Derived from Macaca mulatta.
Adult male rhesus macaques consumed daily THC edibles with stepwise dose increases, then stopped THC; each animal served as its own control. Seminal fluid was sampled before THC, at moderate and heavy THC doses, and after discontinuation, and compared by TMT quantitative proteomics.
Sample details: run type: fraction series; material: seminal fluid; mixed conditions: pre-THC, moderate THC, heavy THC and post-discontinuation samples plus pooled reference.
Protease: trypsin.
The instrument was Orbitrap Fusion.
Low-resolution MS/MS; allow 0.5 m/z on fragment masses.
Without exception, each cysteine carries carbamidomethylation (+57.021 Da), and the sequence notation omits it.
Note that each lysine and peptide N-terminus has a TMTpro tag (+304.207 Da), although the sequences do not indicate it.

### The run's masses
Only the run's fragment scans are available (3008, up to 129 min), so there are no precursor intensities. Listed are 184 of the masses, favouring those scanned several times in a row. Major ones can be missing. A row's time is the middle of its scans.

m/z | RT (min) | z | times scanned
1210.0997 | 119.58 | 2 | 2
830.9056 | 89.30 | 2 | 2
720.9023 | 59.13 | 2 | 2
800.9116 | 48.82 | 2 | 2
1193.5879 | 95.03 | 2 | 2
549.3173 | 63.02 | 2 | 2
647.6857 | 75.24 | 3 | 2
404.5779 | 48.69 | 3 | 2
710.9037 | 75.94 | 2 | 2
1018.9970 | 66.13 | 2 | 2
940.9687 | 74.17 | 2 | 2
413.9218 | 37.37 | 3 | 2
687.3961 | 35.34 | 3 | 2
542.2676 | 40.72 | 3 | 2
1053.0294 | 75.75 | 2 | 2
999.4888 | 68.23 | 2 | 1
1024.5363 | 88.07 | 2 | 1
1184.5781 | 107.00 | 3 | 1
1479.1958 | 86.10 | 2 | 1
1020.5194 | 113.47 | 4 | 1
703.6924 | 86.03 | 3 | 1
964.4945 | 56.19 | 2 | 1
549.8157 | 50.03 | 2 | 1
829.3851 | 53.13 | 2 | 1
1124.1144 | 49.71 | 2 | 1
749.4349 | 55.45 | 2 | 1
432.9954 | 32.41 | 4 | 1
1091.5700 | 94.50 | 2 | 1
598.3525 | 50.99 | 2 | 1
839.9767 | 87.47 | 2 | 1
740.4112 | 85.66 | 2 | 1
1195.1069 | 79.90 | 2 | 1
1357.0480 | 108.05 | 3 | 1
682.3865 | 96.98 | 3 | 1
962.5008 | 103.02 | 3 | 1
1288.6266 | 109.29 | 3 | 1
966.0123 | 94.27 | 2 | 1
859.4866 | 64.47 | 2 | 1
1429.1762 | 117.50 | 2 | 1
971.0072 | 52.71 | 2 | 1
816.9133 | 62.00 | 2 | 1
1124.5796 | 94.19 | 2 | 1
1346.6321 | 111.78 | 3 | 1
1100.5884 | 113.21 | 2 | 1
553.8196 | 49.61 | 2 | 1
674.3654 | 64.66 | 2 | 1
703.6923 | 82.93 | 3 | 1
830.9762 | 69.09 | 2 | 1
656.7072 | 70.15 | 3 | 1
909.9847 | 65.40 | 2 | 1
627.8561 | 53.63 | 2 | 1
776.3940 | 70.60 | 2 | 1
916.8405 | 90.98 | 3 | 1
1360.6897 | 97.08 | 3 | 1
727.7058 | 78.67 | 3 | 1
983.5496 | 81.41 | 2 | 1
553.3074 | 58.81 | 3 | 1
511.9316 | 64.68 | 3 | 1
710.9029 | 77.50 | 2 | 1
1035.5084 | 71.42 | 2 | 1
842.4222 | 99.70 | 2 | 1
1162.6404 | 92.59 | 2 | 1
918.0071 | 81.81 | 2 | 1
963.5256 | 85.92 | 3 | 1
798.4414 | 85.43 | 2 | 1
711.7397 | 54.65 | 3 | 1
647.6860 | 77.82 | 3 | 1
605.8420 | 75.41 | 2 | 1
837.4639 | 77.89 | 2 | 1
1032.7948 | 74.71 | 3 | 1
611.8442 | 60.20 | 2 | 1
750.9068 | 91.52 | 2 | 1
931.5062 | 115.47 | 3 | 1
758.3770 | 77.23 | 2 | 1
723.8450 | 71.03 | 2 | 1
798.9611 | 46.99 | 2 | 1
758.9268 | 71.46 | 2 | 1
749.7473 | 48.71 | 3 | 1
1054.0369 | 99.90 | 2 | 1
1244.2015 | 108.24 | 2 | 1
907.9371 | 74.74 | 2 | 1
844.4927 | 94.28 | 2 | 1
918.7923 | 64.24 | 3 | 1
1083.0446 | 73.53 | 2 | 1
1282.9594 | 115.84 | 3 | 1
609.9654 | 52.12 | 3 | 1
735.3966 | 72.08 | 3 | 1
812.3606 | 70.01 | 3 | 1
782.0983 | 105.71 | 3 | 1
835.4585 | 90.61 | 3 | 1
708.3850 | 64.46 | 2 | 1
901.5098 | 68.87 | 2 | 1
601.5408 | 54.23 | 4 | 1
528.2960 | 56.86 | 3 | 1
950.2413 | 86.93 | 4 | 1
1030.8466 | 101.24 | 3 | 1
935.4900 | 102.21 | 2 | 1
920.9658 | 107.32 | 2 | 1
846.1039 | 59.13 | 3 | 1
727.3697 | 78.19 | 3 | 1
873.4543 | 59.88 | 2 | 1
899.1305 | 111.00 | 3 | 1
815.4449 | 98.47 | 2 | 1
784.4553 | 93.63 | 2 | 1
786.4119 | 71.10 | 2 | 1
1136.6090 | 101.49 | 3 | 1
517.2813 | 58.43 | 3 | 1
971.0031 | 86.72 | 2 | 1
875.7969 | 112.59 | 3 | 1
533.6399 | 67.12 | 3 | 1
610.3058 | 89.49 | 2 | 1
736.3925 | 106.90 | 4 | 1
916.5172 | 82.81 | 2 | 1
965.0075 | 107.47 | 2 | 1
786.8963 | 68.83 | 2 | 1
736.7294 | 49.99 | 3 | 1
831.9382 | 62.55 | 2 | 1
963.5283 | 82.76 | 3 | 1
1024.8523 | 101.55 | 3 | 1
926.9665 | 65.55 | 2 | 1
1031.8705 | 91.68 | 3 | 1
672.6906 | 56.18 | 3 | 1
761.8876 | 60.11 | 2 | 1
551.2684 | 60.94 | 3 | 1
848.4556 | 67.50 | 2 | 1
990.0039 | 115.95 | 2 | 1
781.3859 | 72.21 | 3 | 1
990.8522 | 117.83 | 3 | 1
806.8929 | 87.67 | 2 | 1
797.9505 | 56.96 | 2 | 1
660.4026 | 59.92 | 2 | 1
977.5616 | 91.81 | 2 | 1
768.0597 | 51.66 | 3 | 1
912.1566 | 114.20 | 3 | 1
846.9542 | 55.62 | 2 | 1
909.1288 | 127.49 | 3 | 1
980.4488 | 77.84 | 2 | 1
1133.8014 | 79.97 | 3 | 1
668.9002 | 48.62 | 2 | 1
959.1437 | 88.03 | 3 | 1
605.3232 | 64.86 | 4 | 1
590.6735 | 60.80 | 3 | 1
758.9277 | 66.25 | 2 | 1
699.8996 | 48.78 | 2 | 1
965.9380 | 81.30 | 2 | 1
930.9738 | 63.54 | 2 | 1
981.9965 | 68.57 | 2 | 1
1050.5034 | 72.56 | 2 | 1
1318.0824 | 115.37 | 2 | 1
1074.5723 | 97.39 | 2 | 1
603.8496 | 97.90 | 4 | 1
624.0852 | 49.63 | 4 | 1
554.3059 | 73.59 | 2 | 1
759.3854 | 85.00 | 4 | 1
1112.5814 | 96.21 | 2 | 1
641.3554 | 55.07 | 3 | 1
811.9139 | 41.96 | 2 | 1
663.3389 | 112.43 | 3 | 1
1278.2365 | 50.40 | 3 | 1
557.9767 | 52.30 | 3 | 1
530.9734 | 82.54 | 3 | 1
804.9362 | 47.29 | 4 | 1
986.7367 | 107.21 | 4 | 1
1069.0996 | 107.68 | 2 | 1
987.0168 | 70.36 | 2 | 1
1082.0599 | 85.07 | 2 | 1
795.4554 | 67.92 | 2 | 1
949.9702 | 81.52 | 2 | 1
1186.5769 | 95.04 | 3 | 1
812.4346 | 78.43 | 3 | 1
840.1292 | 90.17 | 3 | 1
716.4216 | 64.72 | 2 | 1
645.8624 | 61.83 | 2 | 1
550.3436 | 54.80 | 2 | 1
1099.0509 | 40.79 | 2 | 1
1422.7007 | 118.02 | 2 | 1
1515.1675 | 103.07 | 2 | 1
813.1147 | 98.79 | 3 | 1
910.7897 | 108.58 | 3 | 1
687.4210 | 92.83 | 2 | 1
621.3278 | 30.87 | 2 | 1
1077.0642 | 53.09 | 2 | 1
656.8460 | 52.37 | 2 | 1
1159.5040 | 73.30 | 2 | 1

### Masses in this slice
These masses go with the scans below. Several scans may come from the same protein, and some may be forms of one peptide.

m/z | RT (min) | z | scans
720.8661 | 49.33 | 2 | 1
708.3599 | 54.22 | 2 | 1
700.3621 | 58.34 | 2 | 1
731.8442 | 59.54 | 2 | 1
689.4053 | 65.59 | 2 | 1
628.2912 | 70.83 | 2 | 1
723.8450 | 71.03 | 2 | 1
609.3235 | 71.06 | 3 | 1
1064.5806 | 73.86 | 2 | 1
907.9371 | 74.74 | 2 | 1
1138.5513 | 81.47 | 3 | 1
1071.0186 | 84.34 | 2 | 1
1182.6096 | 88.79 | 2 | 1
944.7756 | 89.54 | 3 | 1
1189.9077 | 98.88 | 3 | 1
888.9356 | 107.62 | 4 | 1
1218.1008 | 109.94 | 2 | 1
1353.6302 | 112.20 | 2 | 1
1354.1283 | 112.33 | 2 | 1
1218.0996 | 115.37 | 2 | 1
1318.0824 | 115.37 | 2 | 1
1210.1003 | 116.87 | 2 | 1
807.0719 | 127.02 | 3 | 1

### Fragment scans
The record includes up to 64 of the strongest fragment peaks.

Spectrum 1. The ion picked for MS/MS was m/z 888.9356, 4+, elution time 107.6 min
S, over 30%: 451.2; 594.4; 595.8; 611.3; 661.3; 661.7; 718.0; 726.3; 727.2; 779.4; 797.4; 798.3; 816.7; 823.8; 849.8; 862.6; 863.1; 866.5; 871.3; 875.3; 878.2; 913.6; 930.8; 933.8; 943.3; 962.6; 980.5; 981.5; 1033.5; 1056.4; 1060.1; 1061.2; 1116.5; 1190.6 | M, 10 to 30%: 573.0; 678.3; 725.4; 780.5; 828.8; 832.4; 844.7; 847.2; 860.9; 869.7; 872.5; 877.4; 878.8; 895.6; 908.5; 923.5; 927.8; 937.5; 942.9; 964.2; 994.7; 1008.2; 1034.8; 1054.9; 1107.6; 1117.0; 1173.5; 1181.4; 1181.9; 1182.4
Fragment ions: 451.2: y1, 611.3: y2, 726.3: y3, 797.4: y4, 678.3: y10^2, 937.5: y14^2, 1116.5: y17^2, 1181.9: y18^2, 594.4: b3, 779.4: b5, 923.5: b7, 980.5: b8, 1190.6: b10, 1033.5: b17^2, 780.5: b5 M+1, 798.3: y4 M+1, 981.5: b8 M+1
Best hit: AAFGQGSGPIMLDEVQCMGTEASLADCK isolated at M+1 - strong, 90%

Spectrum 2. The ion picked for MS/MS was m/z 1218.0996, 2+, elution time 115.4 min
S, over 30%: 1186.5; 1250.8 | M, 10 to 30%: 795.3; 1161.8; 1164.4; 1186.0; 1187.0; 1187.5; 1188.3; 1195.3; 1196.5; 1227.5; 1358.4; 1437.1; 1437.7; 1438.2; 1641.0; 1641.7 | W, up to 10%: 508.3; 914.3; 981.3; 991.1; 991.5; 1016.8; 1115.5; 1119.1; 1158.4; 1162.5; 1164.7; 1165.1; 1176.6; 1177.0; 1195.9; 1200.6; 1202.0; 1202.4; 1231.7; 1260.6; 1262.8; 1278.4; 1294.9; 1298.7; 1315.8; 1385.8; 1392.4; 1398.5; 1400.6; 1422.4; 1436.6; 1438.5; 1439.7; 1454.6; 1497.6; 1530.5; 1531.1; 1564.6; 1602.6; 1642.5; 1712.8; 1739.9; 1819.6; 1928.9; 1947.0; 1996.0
Fragment ions: 508.3: y4, 795.3: y7, 981.3: y9, 1227.5: y11, 1947.0: y17, 1454.6: b10, 1641.0: b12, 1928.9: y17-H2O, 1436.6: b10-H2O
Best hit: ALM[Oxidation]LCEGLFVADATDFEGR - strong, 90%

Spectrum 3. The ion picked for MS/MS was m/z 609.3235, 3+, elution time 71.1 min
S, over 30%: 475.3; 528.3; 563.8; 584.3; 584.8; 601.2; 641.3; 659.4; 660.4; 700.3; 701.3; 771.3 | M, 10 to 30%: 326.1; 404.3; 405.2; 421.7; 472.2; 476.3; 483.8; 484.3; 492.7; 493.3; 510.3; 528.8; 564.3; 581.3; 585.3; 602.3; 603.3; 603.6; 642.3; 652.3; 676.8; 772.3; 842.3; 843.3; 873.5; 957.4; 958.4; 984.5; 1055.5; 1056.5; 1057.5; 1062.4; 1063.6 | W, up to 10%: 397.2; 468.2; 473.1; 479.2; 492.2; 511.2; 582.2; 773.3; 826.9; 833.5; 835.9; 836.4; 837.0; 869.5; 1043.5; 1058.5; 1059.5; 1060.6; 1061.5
Fragment ions: 472.2: y3, 601.2: y4, 700.3: y5, 771.3: y6, 842.3: y7, 421.7: y7^2, 957.4: y8, 479.2: y8^2, 584.3: y10^2, 475.3: b2, 659.4: b4, 869.5: b6, 984.5: b7, 492.7: b7^2, 1055.5: b8, 528.3: b8^2, 563.8: b9^2, 826.9: b13^2, 641.3: b4-H2O, 483.8: b7-H2O^2, 603.3: parent-H2O^3, 473.1: y3 M+1, 476.3: b2 M+1, 602.3: y4 M+1, 642.3: b4-H2O M+1, 660.4: b4 M+1, 701.3: y5 M+1, 772.3: y6 M+1, 843.3: y7 M+1, 958.4: y8 M+1
Best hit: GIPSPLDAAVECHR - very strong, 99%

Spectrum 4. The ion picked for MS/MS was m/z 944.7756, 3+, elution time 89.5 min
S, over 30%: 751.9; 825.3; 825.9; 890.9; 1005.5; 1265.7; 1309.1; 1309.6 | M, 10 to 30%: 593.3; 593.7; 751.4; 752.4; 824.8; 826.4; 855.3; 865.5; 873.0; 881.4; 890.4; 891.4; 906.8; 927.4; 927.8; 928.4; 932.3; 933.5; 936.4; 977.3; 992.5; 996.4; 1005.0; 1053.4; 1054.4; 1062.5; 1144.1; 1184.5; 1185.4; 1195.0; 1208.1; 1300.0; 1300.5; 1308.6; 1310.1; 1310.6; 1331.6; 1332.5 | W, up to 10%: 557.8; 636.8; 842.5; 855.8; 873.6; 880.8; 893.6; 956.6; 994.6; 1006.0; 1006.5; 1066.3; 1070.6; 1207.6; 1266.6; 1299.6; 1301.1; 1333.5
Fragment ions: 1053.4: y9, 1184.5: y10, 1331.6: y11, 557.8: b7^2, 593.3: b8^2, 636.8: b9^2, 751.4: b11^2, 825.3: b12^2, 890.9: b13^2, 1005.0: b15^2, 1207.6: b18^2, 1309.1: b20^2, 1054.4: y9 M+1, 1332.5: y11 M+1
Best hit: FHLGEPEASTQFMTQNYQDSPT - strong, 90%

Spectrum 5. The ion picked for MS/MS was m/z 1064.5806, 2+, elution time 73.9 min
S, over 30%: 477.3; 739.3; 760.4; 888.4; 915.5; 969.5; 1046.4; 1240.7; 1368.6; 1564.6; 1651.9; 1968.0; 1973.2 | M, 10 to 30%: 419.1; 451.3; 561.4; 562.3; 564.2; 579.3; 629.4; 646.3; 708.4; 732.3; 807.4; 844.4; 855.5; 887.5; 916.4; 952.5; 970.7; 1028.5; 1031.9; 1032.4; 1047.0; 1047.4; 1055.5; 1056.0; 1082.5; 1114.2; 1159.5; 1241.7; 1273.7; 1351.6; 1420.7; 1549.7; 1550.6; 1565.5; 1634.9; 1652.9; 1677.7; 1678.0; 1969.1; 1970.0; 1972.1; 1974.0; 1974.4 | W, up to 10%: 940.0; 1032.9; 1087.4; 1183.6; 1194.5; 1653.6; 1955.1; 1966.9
Fragment ions: 451.3: y1, 579.3: y2, 708.4: y3, 855.5: y4, 969.5: y5, 1082.5: y6, 1183.6: y7, 1240.7: y8, 1368.6: y9, 1564.6: y11, 1651.9: y12, 477.3: b2, 564.2: b3, 760.4: b5, 888.4: b6, 1046.4: b8, 1159.5: b9, 1273.7: b10, 1420.7: b11, 1549.7: b12, 1677.7: b13, 561.4: y2-H2O, 562.3: y2-NH3, 952.5: y5-NH3, 1351.6: y9-NH3, 1634.9: y12-NH3, 1028.5: b8-H2O, 732.3: a5, 1055.5: parent-H2O^2, 970.7: y5 M+1, 1241.7: y8 M+1, 1550.6: b12 M+1, 1565.5: y11 M+1, 1652.9: y12 M+1
Best hit: GDSPVQGTINFEQK - very strong, 99%

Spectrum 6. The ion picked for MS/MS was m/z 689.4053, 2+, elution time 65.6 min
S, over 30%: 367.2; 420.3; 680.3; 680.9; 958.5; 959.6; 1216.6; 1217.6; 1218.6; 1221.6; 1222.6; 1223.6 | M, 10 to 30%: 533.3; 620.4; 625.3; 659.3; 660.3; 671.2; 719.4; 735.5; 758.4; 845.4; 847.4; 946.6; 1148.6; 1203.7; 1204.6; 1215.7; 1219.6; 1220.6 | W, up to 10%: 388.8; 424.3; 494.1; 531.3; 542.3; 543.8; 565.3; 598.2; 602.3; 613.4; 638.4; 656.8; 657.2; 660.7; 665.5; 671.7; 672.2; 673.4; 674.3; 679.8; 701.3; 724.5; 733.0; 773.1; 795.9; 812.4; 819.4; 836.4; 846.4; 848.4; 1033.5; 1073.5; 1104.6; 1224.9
Fragment ions: 531.3: y5, 659.3: y7, 758.4: y8, 845.4: y9, 958.5: y10, 420.3: b1, 533.3: b2, 620.4: b3, 719.4: b4, 847.4: b6, 946.6: b7, 1033.5: b8, 1104.6: b9, 1203.7: b10, 680.3: parent-H2O^2, 660.3: y7 M+1, 846.4: y9 M+1, 848.4: b6 M+1, 959.6: y10 M+1, 1204.6: b10 M+1
Best hit: DLSVGAVSAVR - very strong, 99%

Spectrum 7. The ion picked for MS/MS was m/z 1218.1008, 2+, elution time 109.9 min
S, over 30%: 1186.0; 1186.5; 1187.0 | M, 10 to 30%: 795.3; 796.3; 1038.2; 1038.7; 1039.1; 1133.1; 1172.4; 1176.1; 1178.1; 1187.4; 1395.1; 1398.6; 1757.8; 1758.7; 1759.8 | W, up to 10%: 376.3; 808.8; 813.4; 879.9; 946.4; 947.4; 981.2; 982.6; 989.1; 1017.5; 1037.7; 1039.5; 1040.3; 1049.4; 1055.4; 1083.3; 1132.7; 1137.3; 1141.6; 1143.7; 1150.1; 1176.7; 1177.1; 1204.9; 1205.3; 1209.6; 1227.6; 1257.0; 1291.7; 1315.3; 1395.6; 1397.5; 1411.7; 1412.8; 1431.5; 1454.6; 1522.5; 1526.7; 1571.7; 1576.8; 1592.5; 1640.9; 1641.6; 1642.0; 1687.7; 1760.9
Same precursor as scan 2, but 5 min earlier. Shared peaks include scan 2's b10, b12, y7, y9 and y11.
Fragment ions: 795.3: y7, 981.2: y9, 1227.6: y11, 1397.5: y13, 1526.7: y14, 376.3: b1, 1038.7: b6, 1454.6: b10, 1640.9: b12
Best hit: ALM[Oxidation]LCEGLFVADATDFEGR - strong, 90%

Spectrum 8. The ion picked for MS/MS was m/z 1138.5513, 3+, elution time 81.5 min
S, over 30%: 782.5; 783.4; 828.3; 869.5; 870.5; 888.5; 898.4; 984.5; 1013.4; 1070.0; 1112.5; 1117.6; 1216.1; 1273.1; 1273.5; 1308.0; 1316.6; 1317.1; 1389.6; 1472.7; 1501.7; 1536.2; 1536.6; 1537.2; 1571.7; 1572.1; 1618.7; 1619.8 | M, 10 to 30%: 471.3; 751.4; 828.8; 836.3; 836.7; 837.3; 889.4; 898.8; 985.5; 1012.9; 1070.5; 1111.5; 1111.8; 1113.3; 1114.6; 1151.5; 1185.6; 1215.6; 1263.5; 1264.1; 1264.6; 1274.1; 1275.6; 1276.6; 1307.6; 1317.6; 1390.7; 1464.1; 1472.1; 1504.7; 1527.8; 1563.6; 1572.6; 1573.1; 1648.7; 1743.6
Fragment ions: 471.3: y4, 782.5: y7, 869.5: y8, 984.5: y9, 1112.5: y10, 1275.6: y11, 1389.6: y12, 1618.7: y14, 1263.5: y22^2, 888.5: b5, 1114.6: b7, 1185.6: b8, 1501.7: b11, 751.4: b11^2, 1648.7: b12, 898.4: b13^2, 1013.4: b15^2, 1070.0: b16^2, 1151.5: b17^2, 1216.1: b18^2, 1273.5: b19^2, 1317.1: b20^2, 1472.1: b23^2, 1536.6: b24^2, 1571.7: b25^2, 1307.6: b20-H2O^2, 783.4: y7 M+1, 870.5: y8 M+1, 889.4: b5 M+1, 1113.3: y10 M+1, 1276.6: y11 M+1, 1390.7: y12 M+1, 1619.8: y14 M+1
Best hit: FHLGEPEASTQFM[Oxidation]TQNYQDSPTLQAPR - very strong, 99%

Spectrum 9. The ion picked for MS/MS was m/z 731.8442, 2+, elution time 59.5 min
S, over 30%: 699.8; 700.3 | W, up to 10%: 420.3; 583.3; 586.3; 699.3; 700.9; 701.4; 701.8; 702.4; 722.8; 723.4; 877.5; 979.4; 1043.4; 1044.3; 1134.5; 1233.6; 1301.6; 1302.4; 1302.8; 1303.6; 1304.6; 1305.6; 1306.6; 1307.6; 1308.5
Fragment ions: 1043.4: y8, 420.3: b1, 583.3: b2, 877.5: b4, 1134.5: b6, 722.8: parent-H2O^2, 1044.3: y8 M+1
Best hit: DYFM[Oxidation]PCPGR - strong, 90%

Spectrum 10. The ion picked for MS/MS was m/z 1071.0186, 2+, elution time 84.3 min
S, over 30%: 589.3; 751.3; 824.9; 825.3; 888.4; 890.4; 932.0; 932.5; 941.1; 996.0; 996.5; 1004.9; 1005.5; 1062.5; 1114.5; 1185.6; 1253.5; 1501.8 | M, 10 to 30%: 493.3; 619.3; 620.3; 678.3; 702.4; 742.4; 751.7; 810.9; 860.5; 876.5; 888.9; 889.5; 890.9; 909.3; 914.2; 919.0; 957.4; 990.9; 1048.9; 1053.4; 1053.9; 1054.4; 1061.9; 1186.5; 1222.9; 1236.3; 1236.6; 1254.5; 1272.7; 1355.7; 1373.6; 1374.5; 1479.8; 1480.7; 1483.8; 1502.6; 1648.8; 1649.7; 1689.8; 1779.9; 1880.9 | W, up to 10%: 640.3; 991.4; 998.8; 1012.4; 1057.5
Relative to scan 4, the neutral mass is about 691.28 Da lighter. The peaks in common include that scan's b12^2 and b15^2. Shifted by that mass: scan 4's y10 to 493.3 (y4 here), y11 to 640.3 (y5 here).
Fragment ions: 493.3: y4, 640.3: y5, 1253.5: y11, 1689.8: y15, 589.3: b2, 702.4: b3, 888.4: b5, 1114.5: b7, 1185.6: b8, 1272.7: b9, 1373.6: b10, 1501.8: b11, 1648.8: b12, 824.9: b12^2, 1779.9: b13, 890.4: b13^2, 1880.9: b14, 941.1: b14^2, 1004.9: b15^2, 1355.7: b10-H2O, 1483.8: b11-H2O, 860.5: a5, 742.4: b4-NH3 or b11-H2O^2, 751.3: b11^2 or y6-NH3, 1061.9: parent-H2O^2, 1186.5: b8 M+1, 1254.5: y11 M+1, 1374.5: b10 M+1, 1502.6: b11 M+1, 1649.7: b12 M+1
Best hit: FHLGEPEASTQFMTQN - very strong, 99%

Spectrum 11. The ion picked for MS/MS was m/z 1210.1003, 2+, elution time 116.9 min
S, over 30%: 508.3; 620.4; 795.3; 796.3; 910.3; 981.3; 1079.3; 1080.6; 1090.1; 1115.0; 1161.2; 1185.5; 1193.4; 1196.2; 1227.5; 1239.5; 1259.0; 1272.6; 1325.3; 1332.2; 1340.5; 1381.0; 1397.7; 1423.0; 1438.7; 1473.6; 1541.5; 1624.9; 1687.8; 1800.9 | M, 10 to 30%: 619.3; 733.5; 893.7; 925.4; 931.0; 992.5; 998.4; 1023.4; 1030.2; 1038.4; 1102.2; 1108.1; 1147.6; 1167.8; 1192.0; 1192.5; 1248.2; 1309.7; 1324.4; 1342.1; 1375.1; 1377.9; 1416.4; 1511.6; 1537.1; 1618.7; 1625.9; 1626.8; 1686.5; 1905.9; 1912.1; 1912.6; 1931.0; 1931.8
Relative to scan 2, this peptide measures about 16.00 Da lighter. The peaks in common include scan 2's y4, y7, y9 and y11. Moved by the same mass: that scan's b10 to 1438.7, b12 to 1624.9, y17 to 1931.0.
Fragment ions: 508.3: y4, 795.3: y7, 910.3: y8, 981.3: y9, 1080.6: y10, 1227.5: y11, 1340.5: y12, 1397.7: y13, 1931.0: y17, 620.4: b3, 733.5: b4, 893.7: b5, 1192.5: b8, 1438.7: b10, 1624.9: b12, 1912.1: b15, 796.3: y7 M+1, 1625.9: b12 M+1
Best hit: ALMLCEGLFVADATDFEGR - very strong, 99%

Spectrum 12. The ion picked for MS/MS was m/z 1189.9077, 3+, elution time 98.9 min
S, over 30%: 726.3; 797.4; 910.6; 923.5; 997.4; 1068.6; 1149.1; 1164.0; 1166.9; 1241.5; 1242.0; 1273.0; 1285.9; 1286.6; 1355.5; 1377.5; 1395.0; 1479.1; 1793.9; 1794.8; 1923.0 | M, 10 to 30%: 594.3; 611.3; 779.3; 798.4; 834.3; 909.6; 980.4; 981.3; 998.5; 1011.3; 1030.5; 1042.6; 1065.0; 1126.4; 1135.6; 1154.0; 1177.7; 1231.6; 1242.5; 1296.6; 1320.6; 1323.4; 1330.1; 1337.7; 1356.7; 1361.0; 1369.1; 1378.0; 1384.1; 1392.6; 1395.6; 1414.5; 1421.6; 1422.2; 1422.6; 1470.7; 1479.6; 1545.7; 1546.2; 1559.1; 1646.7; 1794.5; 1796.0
Fragment ions: 611.3: y2, 726.3: y3, 797.4: y4, 910.6: y5, 997.4: y6, 1068.6: y7, 1355.5: y10, 1646.7: y12, 1323.4: y21^2, 1395.0: y23^2, 594.3: b3, 779.3: b5, 923.5: b7, 980.4: b8, 1337.7: b11, 1793.9: b15, 1135.6: b19^2, 1285.9: b22^2, 1330.1: b23^2, 1421.6: b25^2, 1479.1: b26^2, 1559.1: b27^2, 1241.5: b21-H2O^2, 1320.6: b11-NH3 or b23-H2O^2, 798.4: y4 M+1, 998.5: y6 M+1, 1356.7: y10 M+1
Best hit: AAFGQGSGPIM[Oxidation]LDEVQCMGTEASLADCK - strong, 90%; AAFGQGSGPIMLDEVQCM[Oxidation]GTEASLADCK - very weak, 5%
Localization is not certain.

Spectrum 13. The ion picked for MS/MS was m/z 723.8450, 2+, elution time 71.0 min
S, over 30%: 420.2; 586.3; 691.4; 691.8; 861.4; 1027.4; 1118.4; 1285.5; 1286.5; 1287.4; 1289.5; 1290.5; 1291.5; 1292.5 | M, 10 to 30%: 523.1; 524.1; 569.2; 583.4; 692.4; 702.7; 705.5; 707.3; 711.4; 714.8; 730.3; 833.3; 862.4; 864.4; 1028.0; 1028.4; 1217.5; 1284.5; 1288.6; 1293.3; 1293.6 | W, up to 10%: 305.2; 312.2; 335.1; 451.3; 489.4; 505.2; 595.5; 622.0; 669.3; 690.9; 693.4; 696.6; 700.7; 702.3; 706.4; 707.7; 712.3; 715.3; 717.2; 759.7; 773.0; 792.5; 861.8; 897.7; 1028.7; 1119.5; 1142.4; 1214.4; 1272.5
Against scan 9, this peptide measures about 16.00 Da lighter. Recurring here: scan 9's b1 and b2. Moved by the same mass: scan 9's b4 to 861.4, b6 to 1118.4, y8 to 1027.4.
Fragment ions: 586.3: y5, 717.2: y6, 864.4: y7, 1027.4: y8, 420.2: b1, 583.4: b2, 730.3: b3, 861.4: b4, 1118.4: b6, 1272.5: b8, 312.2: y3-NH3, 569.2: y5-NH3, 702.3: a3, 714.8: parent-H2O^2, 1119.5: b6 M+1
Best hit: DYFMPCPGR - very strong, 99%

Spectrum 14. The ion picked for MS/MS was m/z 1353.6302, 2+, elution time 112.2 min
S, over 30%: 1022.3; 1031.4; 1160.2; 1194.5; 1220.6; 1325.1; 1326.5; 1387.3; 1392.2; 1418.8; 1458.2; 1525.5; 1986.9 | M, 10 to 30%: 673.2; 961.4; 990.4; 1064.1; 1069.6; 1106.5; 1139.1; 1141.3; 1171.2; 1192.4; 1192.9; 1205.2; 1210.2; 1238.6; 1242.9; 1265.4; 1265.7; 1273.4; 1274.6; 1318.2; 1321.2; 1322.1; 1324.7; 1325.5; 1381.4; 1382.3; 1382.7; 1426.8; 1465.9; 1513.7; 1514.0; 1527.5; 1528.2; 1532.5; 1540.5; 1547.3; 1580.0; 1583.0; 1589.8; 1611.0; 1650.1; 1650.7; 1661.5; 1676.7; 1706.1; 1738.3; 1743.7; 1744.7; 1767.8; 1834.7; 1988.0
Fragment ions: 1106.5: y10, 1324.7: y12, 1031.4: b6, 1194.5: b7, 1325.5: b8, 1382.7: b9
Best hit: DEGDFYYMGAFFGGSVQEVQR - strong, 90%

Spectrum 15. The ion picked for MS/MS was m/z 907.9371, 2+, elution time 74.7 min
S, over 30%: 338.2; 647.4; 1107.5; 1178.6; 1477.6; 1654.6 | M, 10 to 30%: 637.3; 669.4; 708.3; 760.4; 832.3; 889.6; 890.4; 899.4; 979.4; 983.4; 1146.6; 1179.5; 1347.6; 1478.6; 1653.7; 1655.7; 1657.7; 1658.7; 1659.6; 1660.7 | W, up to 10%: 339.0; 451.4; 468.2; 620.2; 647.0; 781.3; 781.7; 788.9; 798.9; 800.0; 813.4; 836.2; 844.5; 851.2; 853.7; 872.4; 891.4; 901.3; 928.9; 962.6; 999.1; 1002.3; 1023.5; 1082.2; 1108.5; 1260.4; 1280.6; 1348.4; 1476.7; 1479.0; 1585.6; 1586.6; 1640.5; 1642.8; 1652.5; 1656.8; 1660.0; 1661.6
Fragment ions: 338.2: y2, 637.3: y5, 708.3: y6, 836.2: y7, 983.4: y8, 1146.6: y9, 1260.4: y10, 1347.6: y11, 468.2: b1, 669.4: b3, 832.3: b4, 979.4: b5, 1107.5: b6, 1178.6: b7, 1477.6: b10, 620.2: y5-NH3, 962.6: b5-NH3, 1108.5: b6 M+1, 1179.5: b7 M+1, 1348.4: y11 M+1, 1478.6: b10 M+1
Best hit: YSNYFQAPSDYR - very strong, 99%

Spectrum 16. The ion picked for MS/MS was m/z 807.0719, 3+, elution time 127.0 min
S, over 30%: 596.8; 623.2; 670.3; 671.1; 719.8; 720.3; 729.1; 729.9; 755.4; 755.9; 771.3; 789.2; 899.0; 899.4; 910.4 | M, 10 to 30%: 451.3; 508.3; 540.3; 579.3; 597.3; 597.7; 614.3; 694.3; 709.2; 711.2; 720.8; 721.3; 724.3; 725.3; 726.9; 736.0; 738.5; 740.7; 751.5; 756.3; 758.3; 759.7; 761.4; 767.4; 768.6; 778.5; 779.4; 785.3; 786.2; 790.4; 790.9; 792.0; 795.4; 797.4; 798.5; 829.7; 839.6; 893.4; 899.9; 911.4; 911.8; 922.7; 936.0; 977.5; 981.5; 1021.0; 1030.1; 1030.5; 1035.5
Same neutral mass as scan 11, at another charge, but 10 min later. Recurring here: scan 11's b5, y4, y7, y8 and y9.
Fragment ions: 508.3: y4, 623.2: y5, 724.3: y6, 795.4: y7, 910.4: y8, 981.5: y9, 614.3: y11^2, 893.4: b5, 670.3: b9^2, 719.8: b10^2, 755.4: b11^2, 899.0: b14^2, 1030.1: b16^2, 725.3: y6 M+1, 911.4: y8 M+1
Best hit: ALMLCEGLFVADATDFEGR - very strong, 99%

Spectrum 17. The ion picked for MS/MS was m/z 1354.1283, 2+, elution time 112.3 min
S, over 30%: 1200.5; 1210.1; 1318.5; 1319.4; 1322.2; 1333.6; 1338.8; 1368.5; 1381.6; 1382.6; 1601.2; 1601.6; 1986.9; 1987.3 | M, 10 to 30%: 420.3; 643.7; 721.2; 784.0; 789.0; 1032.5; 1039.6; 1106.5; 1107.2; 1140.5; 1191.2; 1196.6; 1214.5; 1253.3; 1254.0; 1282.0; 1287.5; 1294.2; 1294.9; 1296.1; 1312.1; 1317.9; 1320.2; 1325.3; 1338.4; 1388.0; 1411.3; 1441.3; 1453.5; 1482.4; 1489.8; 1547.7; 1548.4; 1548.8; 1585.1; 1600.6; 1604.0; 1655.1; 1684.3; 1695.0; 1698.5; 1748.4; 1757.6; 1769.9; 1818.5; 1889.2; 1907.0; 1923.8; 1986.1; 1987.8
Fragment ions: 1106.5: y10, 1381.6: y13, 1986.1: y17, 420.3: b1, 721.2: b4, 1382.6: b9, 1453.5: b10, 1600.6: b11
Best hit: DEGDFYYMGAFFGGSVQEVQR isolated at M+1 - weak, 50%

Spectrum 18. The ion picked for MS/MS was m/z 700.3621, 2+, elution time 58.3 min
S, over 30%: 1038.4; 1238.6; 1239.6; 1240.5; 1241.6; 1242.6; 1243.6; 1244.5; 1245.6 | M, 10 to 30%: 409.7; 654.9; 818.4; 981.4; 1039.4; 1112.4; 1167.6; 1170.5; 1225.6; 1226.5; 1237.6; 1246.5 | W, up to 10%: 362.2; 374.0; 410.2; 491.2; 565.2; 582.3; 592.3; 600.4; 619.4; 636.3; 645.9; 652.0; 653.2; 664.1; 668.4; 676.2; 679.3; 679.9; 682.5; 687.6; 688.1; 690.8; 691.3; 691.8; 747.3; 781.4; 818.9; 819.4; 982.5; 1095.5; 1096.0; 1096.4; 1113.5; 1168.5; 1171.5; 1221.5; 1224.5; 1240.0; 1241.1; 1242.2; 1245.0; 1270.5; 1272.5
Fragment ions: 582.3: y4, 653.2: y5, 781.4: y6, 1038.4: y8, 362.2: b1, 619.4: b3, 747.3: b4, 818.4: b5, 981.4: b6, 1112.4: b7, 1225.6: b8, 565.2: y4-NH3, 636.3: y5-NH3, 1095.5: b7-NH3, 691.3: parent-H2O^2, 982.5: b6 M+1, 1039.4: y8 M+1, 1113.5: b7 M+1, 1226.5: b8 M+1
Best hit: GPCQAYMIR - very strong, 99%

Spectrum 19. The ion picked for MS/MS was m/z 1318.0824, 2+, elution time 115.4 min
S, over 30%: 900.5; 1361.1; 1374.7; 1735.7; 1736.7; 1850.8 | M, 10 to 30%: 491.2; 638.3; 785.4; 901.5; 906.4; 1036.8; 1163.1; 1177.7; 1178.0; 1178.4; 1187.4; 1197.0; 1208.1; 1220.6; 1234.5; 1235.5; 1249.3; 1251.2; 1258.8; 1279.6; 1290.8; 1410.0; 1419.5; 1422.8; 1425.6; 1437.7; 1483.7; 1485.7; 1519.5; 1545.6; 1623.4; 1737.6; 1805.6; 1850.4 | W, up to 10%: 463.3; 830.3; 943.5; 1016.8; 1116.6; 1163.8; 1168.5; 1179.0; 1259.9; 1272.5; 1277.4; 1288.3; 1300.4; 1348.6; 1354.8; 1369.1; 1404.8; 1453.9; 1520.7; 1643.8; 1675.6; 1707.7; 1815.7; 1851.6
Fragment ions: 830.3: y7, 943.5: y8, 1361.1: y11, 1519.5: y13, 1735.7: y15, 1850.8: y16, 491.2: b1, 638.3: b2, 785.4: b3, 900.5: b4, 1116.6: b6, 1805.6: b12, 1545.6: b10-H2O, 1675.6: b11-NH3, 463.3: a1, 901.5: b4 M+1, 1520.7: y13 M+1, 1736.7: y15 M+1, 1851.6: y16 M+1
Best hit: WFFN[Deamidated]SETGECELFAYGGCR - strong, 90%

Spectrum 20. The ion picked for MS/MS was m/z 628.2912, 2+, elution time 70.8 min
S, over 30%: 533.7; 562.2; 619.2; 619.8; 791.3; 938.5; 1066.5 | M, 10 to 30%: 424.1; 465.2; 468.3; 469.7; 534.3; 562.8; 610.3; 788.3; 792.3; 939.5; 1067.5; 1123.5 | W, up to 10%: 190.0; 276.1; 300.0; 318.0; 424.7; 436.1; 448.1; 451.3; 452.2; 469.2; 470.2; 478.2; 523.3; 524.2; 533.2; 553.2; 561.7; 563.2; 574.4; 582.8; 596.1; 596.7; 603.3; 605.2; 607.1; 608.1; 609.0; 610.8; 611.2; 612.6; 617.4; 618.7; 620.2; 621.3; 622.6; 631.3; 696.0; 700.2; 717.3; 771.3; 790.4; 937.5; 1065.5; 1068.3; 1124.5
Fragment ions: 190.0: y2, 318.0: y3, 465.2: y4, 788.3: y6, 468.3: b1, 631.3: b2, 791.3: b3, 938.5: b4, 1066.5: b5, 1123.5: b6, 448.1: y4-NH3, 608.1: y5-NH3, 771.3: y6-NH3, 603.3: a2, 619.2: parent-H2O^2, 469.2: b1 M+1, 609.0: y5-NH3 M+1, 792.3: b3 M+1, 939.5: b4 M+1, 1067.5: b5 M+1, 1124.5: b6 M+1
Best hit: YYCFQGN - very strong, 99%

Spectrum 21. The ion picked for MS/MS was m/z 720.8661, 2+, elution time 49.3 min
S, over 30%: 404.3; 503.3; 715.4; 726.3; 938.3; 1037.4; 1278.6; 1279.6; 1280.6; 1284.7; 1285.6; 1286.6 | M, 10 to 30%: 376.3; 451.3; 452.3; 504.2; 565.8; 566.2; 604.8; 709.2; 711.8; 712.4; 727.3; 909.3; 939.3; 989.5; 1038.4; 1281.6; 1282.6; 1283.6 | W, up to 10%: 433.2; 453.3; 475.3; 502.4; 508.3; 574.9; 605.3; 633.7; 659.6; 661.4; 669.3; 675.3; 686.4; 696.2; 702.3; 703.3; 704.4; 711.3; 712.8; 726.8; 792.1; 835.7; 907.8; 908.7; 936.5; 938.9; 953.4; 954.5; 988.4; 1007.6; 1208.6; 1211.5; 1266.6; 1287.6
Fragment ions: 566.2: y4, 726.3: y5, 938.3: y7, 1037.4: y8, 404.3: b1, 503.3: b2, 715.4: b4, 989.5: b6, 1266.6: b8, 709.2: y5-NH3, 376.3: a1, 475.3: a2, 711.8: parent-H2O^2, 504.2: b2 M+1, 1038.4: y8 M+1
Best hit: VVPDCNNYR - very strong, 99%

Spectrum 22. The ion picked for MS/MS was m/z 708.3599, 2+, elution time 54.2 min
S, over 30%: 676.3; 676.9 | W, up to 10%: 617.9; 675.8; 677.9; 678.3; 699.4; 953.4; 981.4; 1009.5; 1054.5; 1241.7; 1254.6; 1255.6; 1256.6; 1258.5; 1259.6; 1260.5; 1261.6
Fragment ions: 1241.7: b8
Best hit: GPCQAYM[Oxidation]IR - strong, 90%

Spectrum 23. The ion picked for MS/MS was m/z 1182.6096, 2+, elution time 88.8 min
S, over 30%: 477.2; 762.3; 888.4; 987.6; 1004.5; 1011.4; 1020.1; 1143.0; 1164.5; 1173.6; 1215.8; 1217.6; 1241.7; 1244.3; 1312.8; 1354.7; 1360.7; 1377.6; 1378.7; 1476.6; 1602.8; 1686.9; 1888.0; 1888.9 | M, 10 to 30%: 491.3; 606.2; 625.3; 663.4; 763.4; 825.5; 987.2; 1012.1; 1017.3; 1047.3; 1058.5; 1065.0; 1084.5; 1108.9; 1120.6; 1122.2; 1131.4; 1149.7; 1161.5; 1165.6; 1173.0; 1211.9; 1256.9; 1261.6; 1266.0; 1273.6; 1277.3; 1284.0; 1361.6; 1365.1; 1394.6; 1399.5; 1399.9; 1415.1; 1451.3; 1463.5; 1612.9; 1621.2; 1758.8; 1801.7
Fragment ions: 606.2: y6, 762.3: y8, 1004.5: y10, 1217.6: y13, 1377.6: y14, 1476.6: y15, 1686.9: y17, 1888.0: y20, 477.2: b2, 888.4: b7, 987.6: b8, 1261.6: b11, 1360.7: b12, 1602.8: b14, 1758.8: b16, 1173.6: parent-H2O^2, 763.4: y8 M+1, 1361.6: b12 M+1, 1378.7: y14 M+1, 1888.9: y20 M+1
Best hit: GDSGGPLVCGGVLEGVVTSGSR - strong, 90%

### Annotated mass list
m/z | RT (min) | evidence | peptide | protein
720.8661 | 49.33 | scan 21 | VVPDCNNYR | PEBP4
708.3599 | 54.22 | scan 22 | GPCQAYM[Oxidation]IR | SPINT3
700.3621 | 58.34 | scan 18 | GPCQAYMIR | SPINT3
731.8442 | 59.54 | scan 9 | DYFM[Oxidation]PCPGR | Hemopexin (G7NE15)
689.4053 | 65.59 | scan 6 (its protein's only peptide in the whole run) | DLSVGAVSAVR | ASRGL1 (rests on one peptide)
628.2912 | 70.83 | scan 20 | YYCFQGN | Hemopexin (G7NE15)
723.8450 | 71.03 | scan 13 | DYFMPCPGR | Hemopexin (G7NE15)
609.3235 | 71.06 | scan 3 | GIPSPLDAAVECHR | Hemopexin (G7NE15)
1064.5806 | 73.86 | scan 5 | GDSPVQGTINFEQK | SOD1
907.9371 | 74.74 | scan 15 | YSNYFQAPSDYR | LGALS3BP
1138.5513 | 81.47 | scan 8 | FHLGEPEASTQFM[Oxidation]TQNYQDSPTLQAPR | PEBP4
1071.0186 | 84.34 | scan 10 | FHLGEPEASTQFMTQN | PEBP4
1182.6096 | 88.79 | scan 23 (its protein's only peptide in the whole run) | GDSGGPLVCGGVLEGVVTSGSR | CFD (rests on one peptide)
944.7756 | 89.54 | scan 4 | FHLGEPEASTQFMTQNYQDSPT | PEBP4
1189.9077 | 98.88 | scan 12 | AAFGQGSGPIM[Oxidation]LDEVQCMGTEASLADCK (site uncertain) | LGALS3BP
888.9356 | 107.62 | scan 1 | AAFGQGSGPIMLDEVQCMGTEASLADCK isolated at M+1 | LGALS3BP
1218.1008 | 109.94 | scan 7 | ALM[Oxidation]LCEGLFVADATDFEGR | LGALS3BP
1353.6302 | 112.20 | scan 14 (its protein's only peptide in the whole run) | DEGDFYYMGAFFGGSVQEVQR | ABO (rests on one peptide)
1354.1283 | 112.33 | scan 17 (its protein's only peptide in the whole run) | DEGDFYYMGAFFGGSVQEVQR isolated at M+1 (uncertain) | ABO, if the peptide is right (rests on one peptide)
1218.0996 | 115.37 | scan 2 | ALM[Oxidation]LCEGLFVADATDFEGR | LGALS3BP
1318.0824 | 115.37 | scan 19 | WFFN[Deamidated]SETGECELFAYGGCR | SPINT3
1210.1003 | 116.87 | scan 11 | ALMLCEGLFVADATDFEGR | LGALS3BP
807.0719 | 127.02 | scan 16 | ALMLCEGLFVADATDFEGR | LGALS3BP

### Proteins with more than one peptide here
- Scans 1, 2, 7, 11, 12, 15 and 16: 3 peptides of Galectin-3-binding protein (LGALS3BP, A0A5F8ARF6). These scans cover residues 104-131, 469-480 and 548-566 of its 611 residues.
- Scans 3, 9, 13 and 20: 3 peptides of Hemopexin (EGK_06541, G7NE15). These scans cover residues 138-151, 198-204 and 226-234 of its 462 residues.
- Scans 4, 8, 10 and 21: 4 peptides of Phosphatidylethanolamine binding protein 4 (PEBP4, F6S0N0). These scans cover residues 60-68 and 184-210 of its 223 residues.
- Scans 18, 19 and 22: 2 peptides of Serine peptidase inhibitor, Kunitz type 3 (SPINT3, G7N4Q1). These scans cover residues 43-70 of its 89 residues.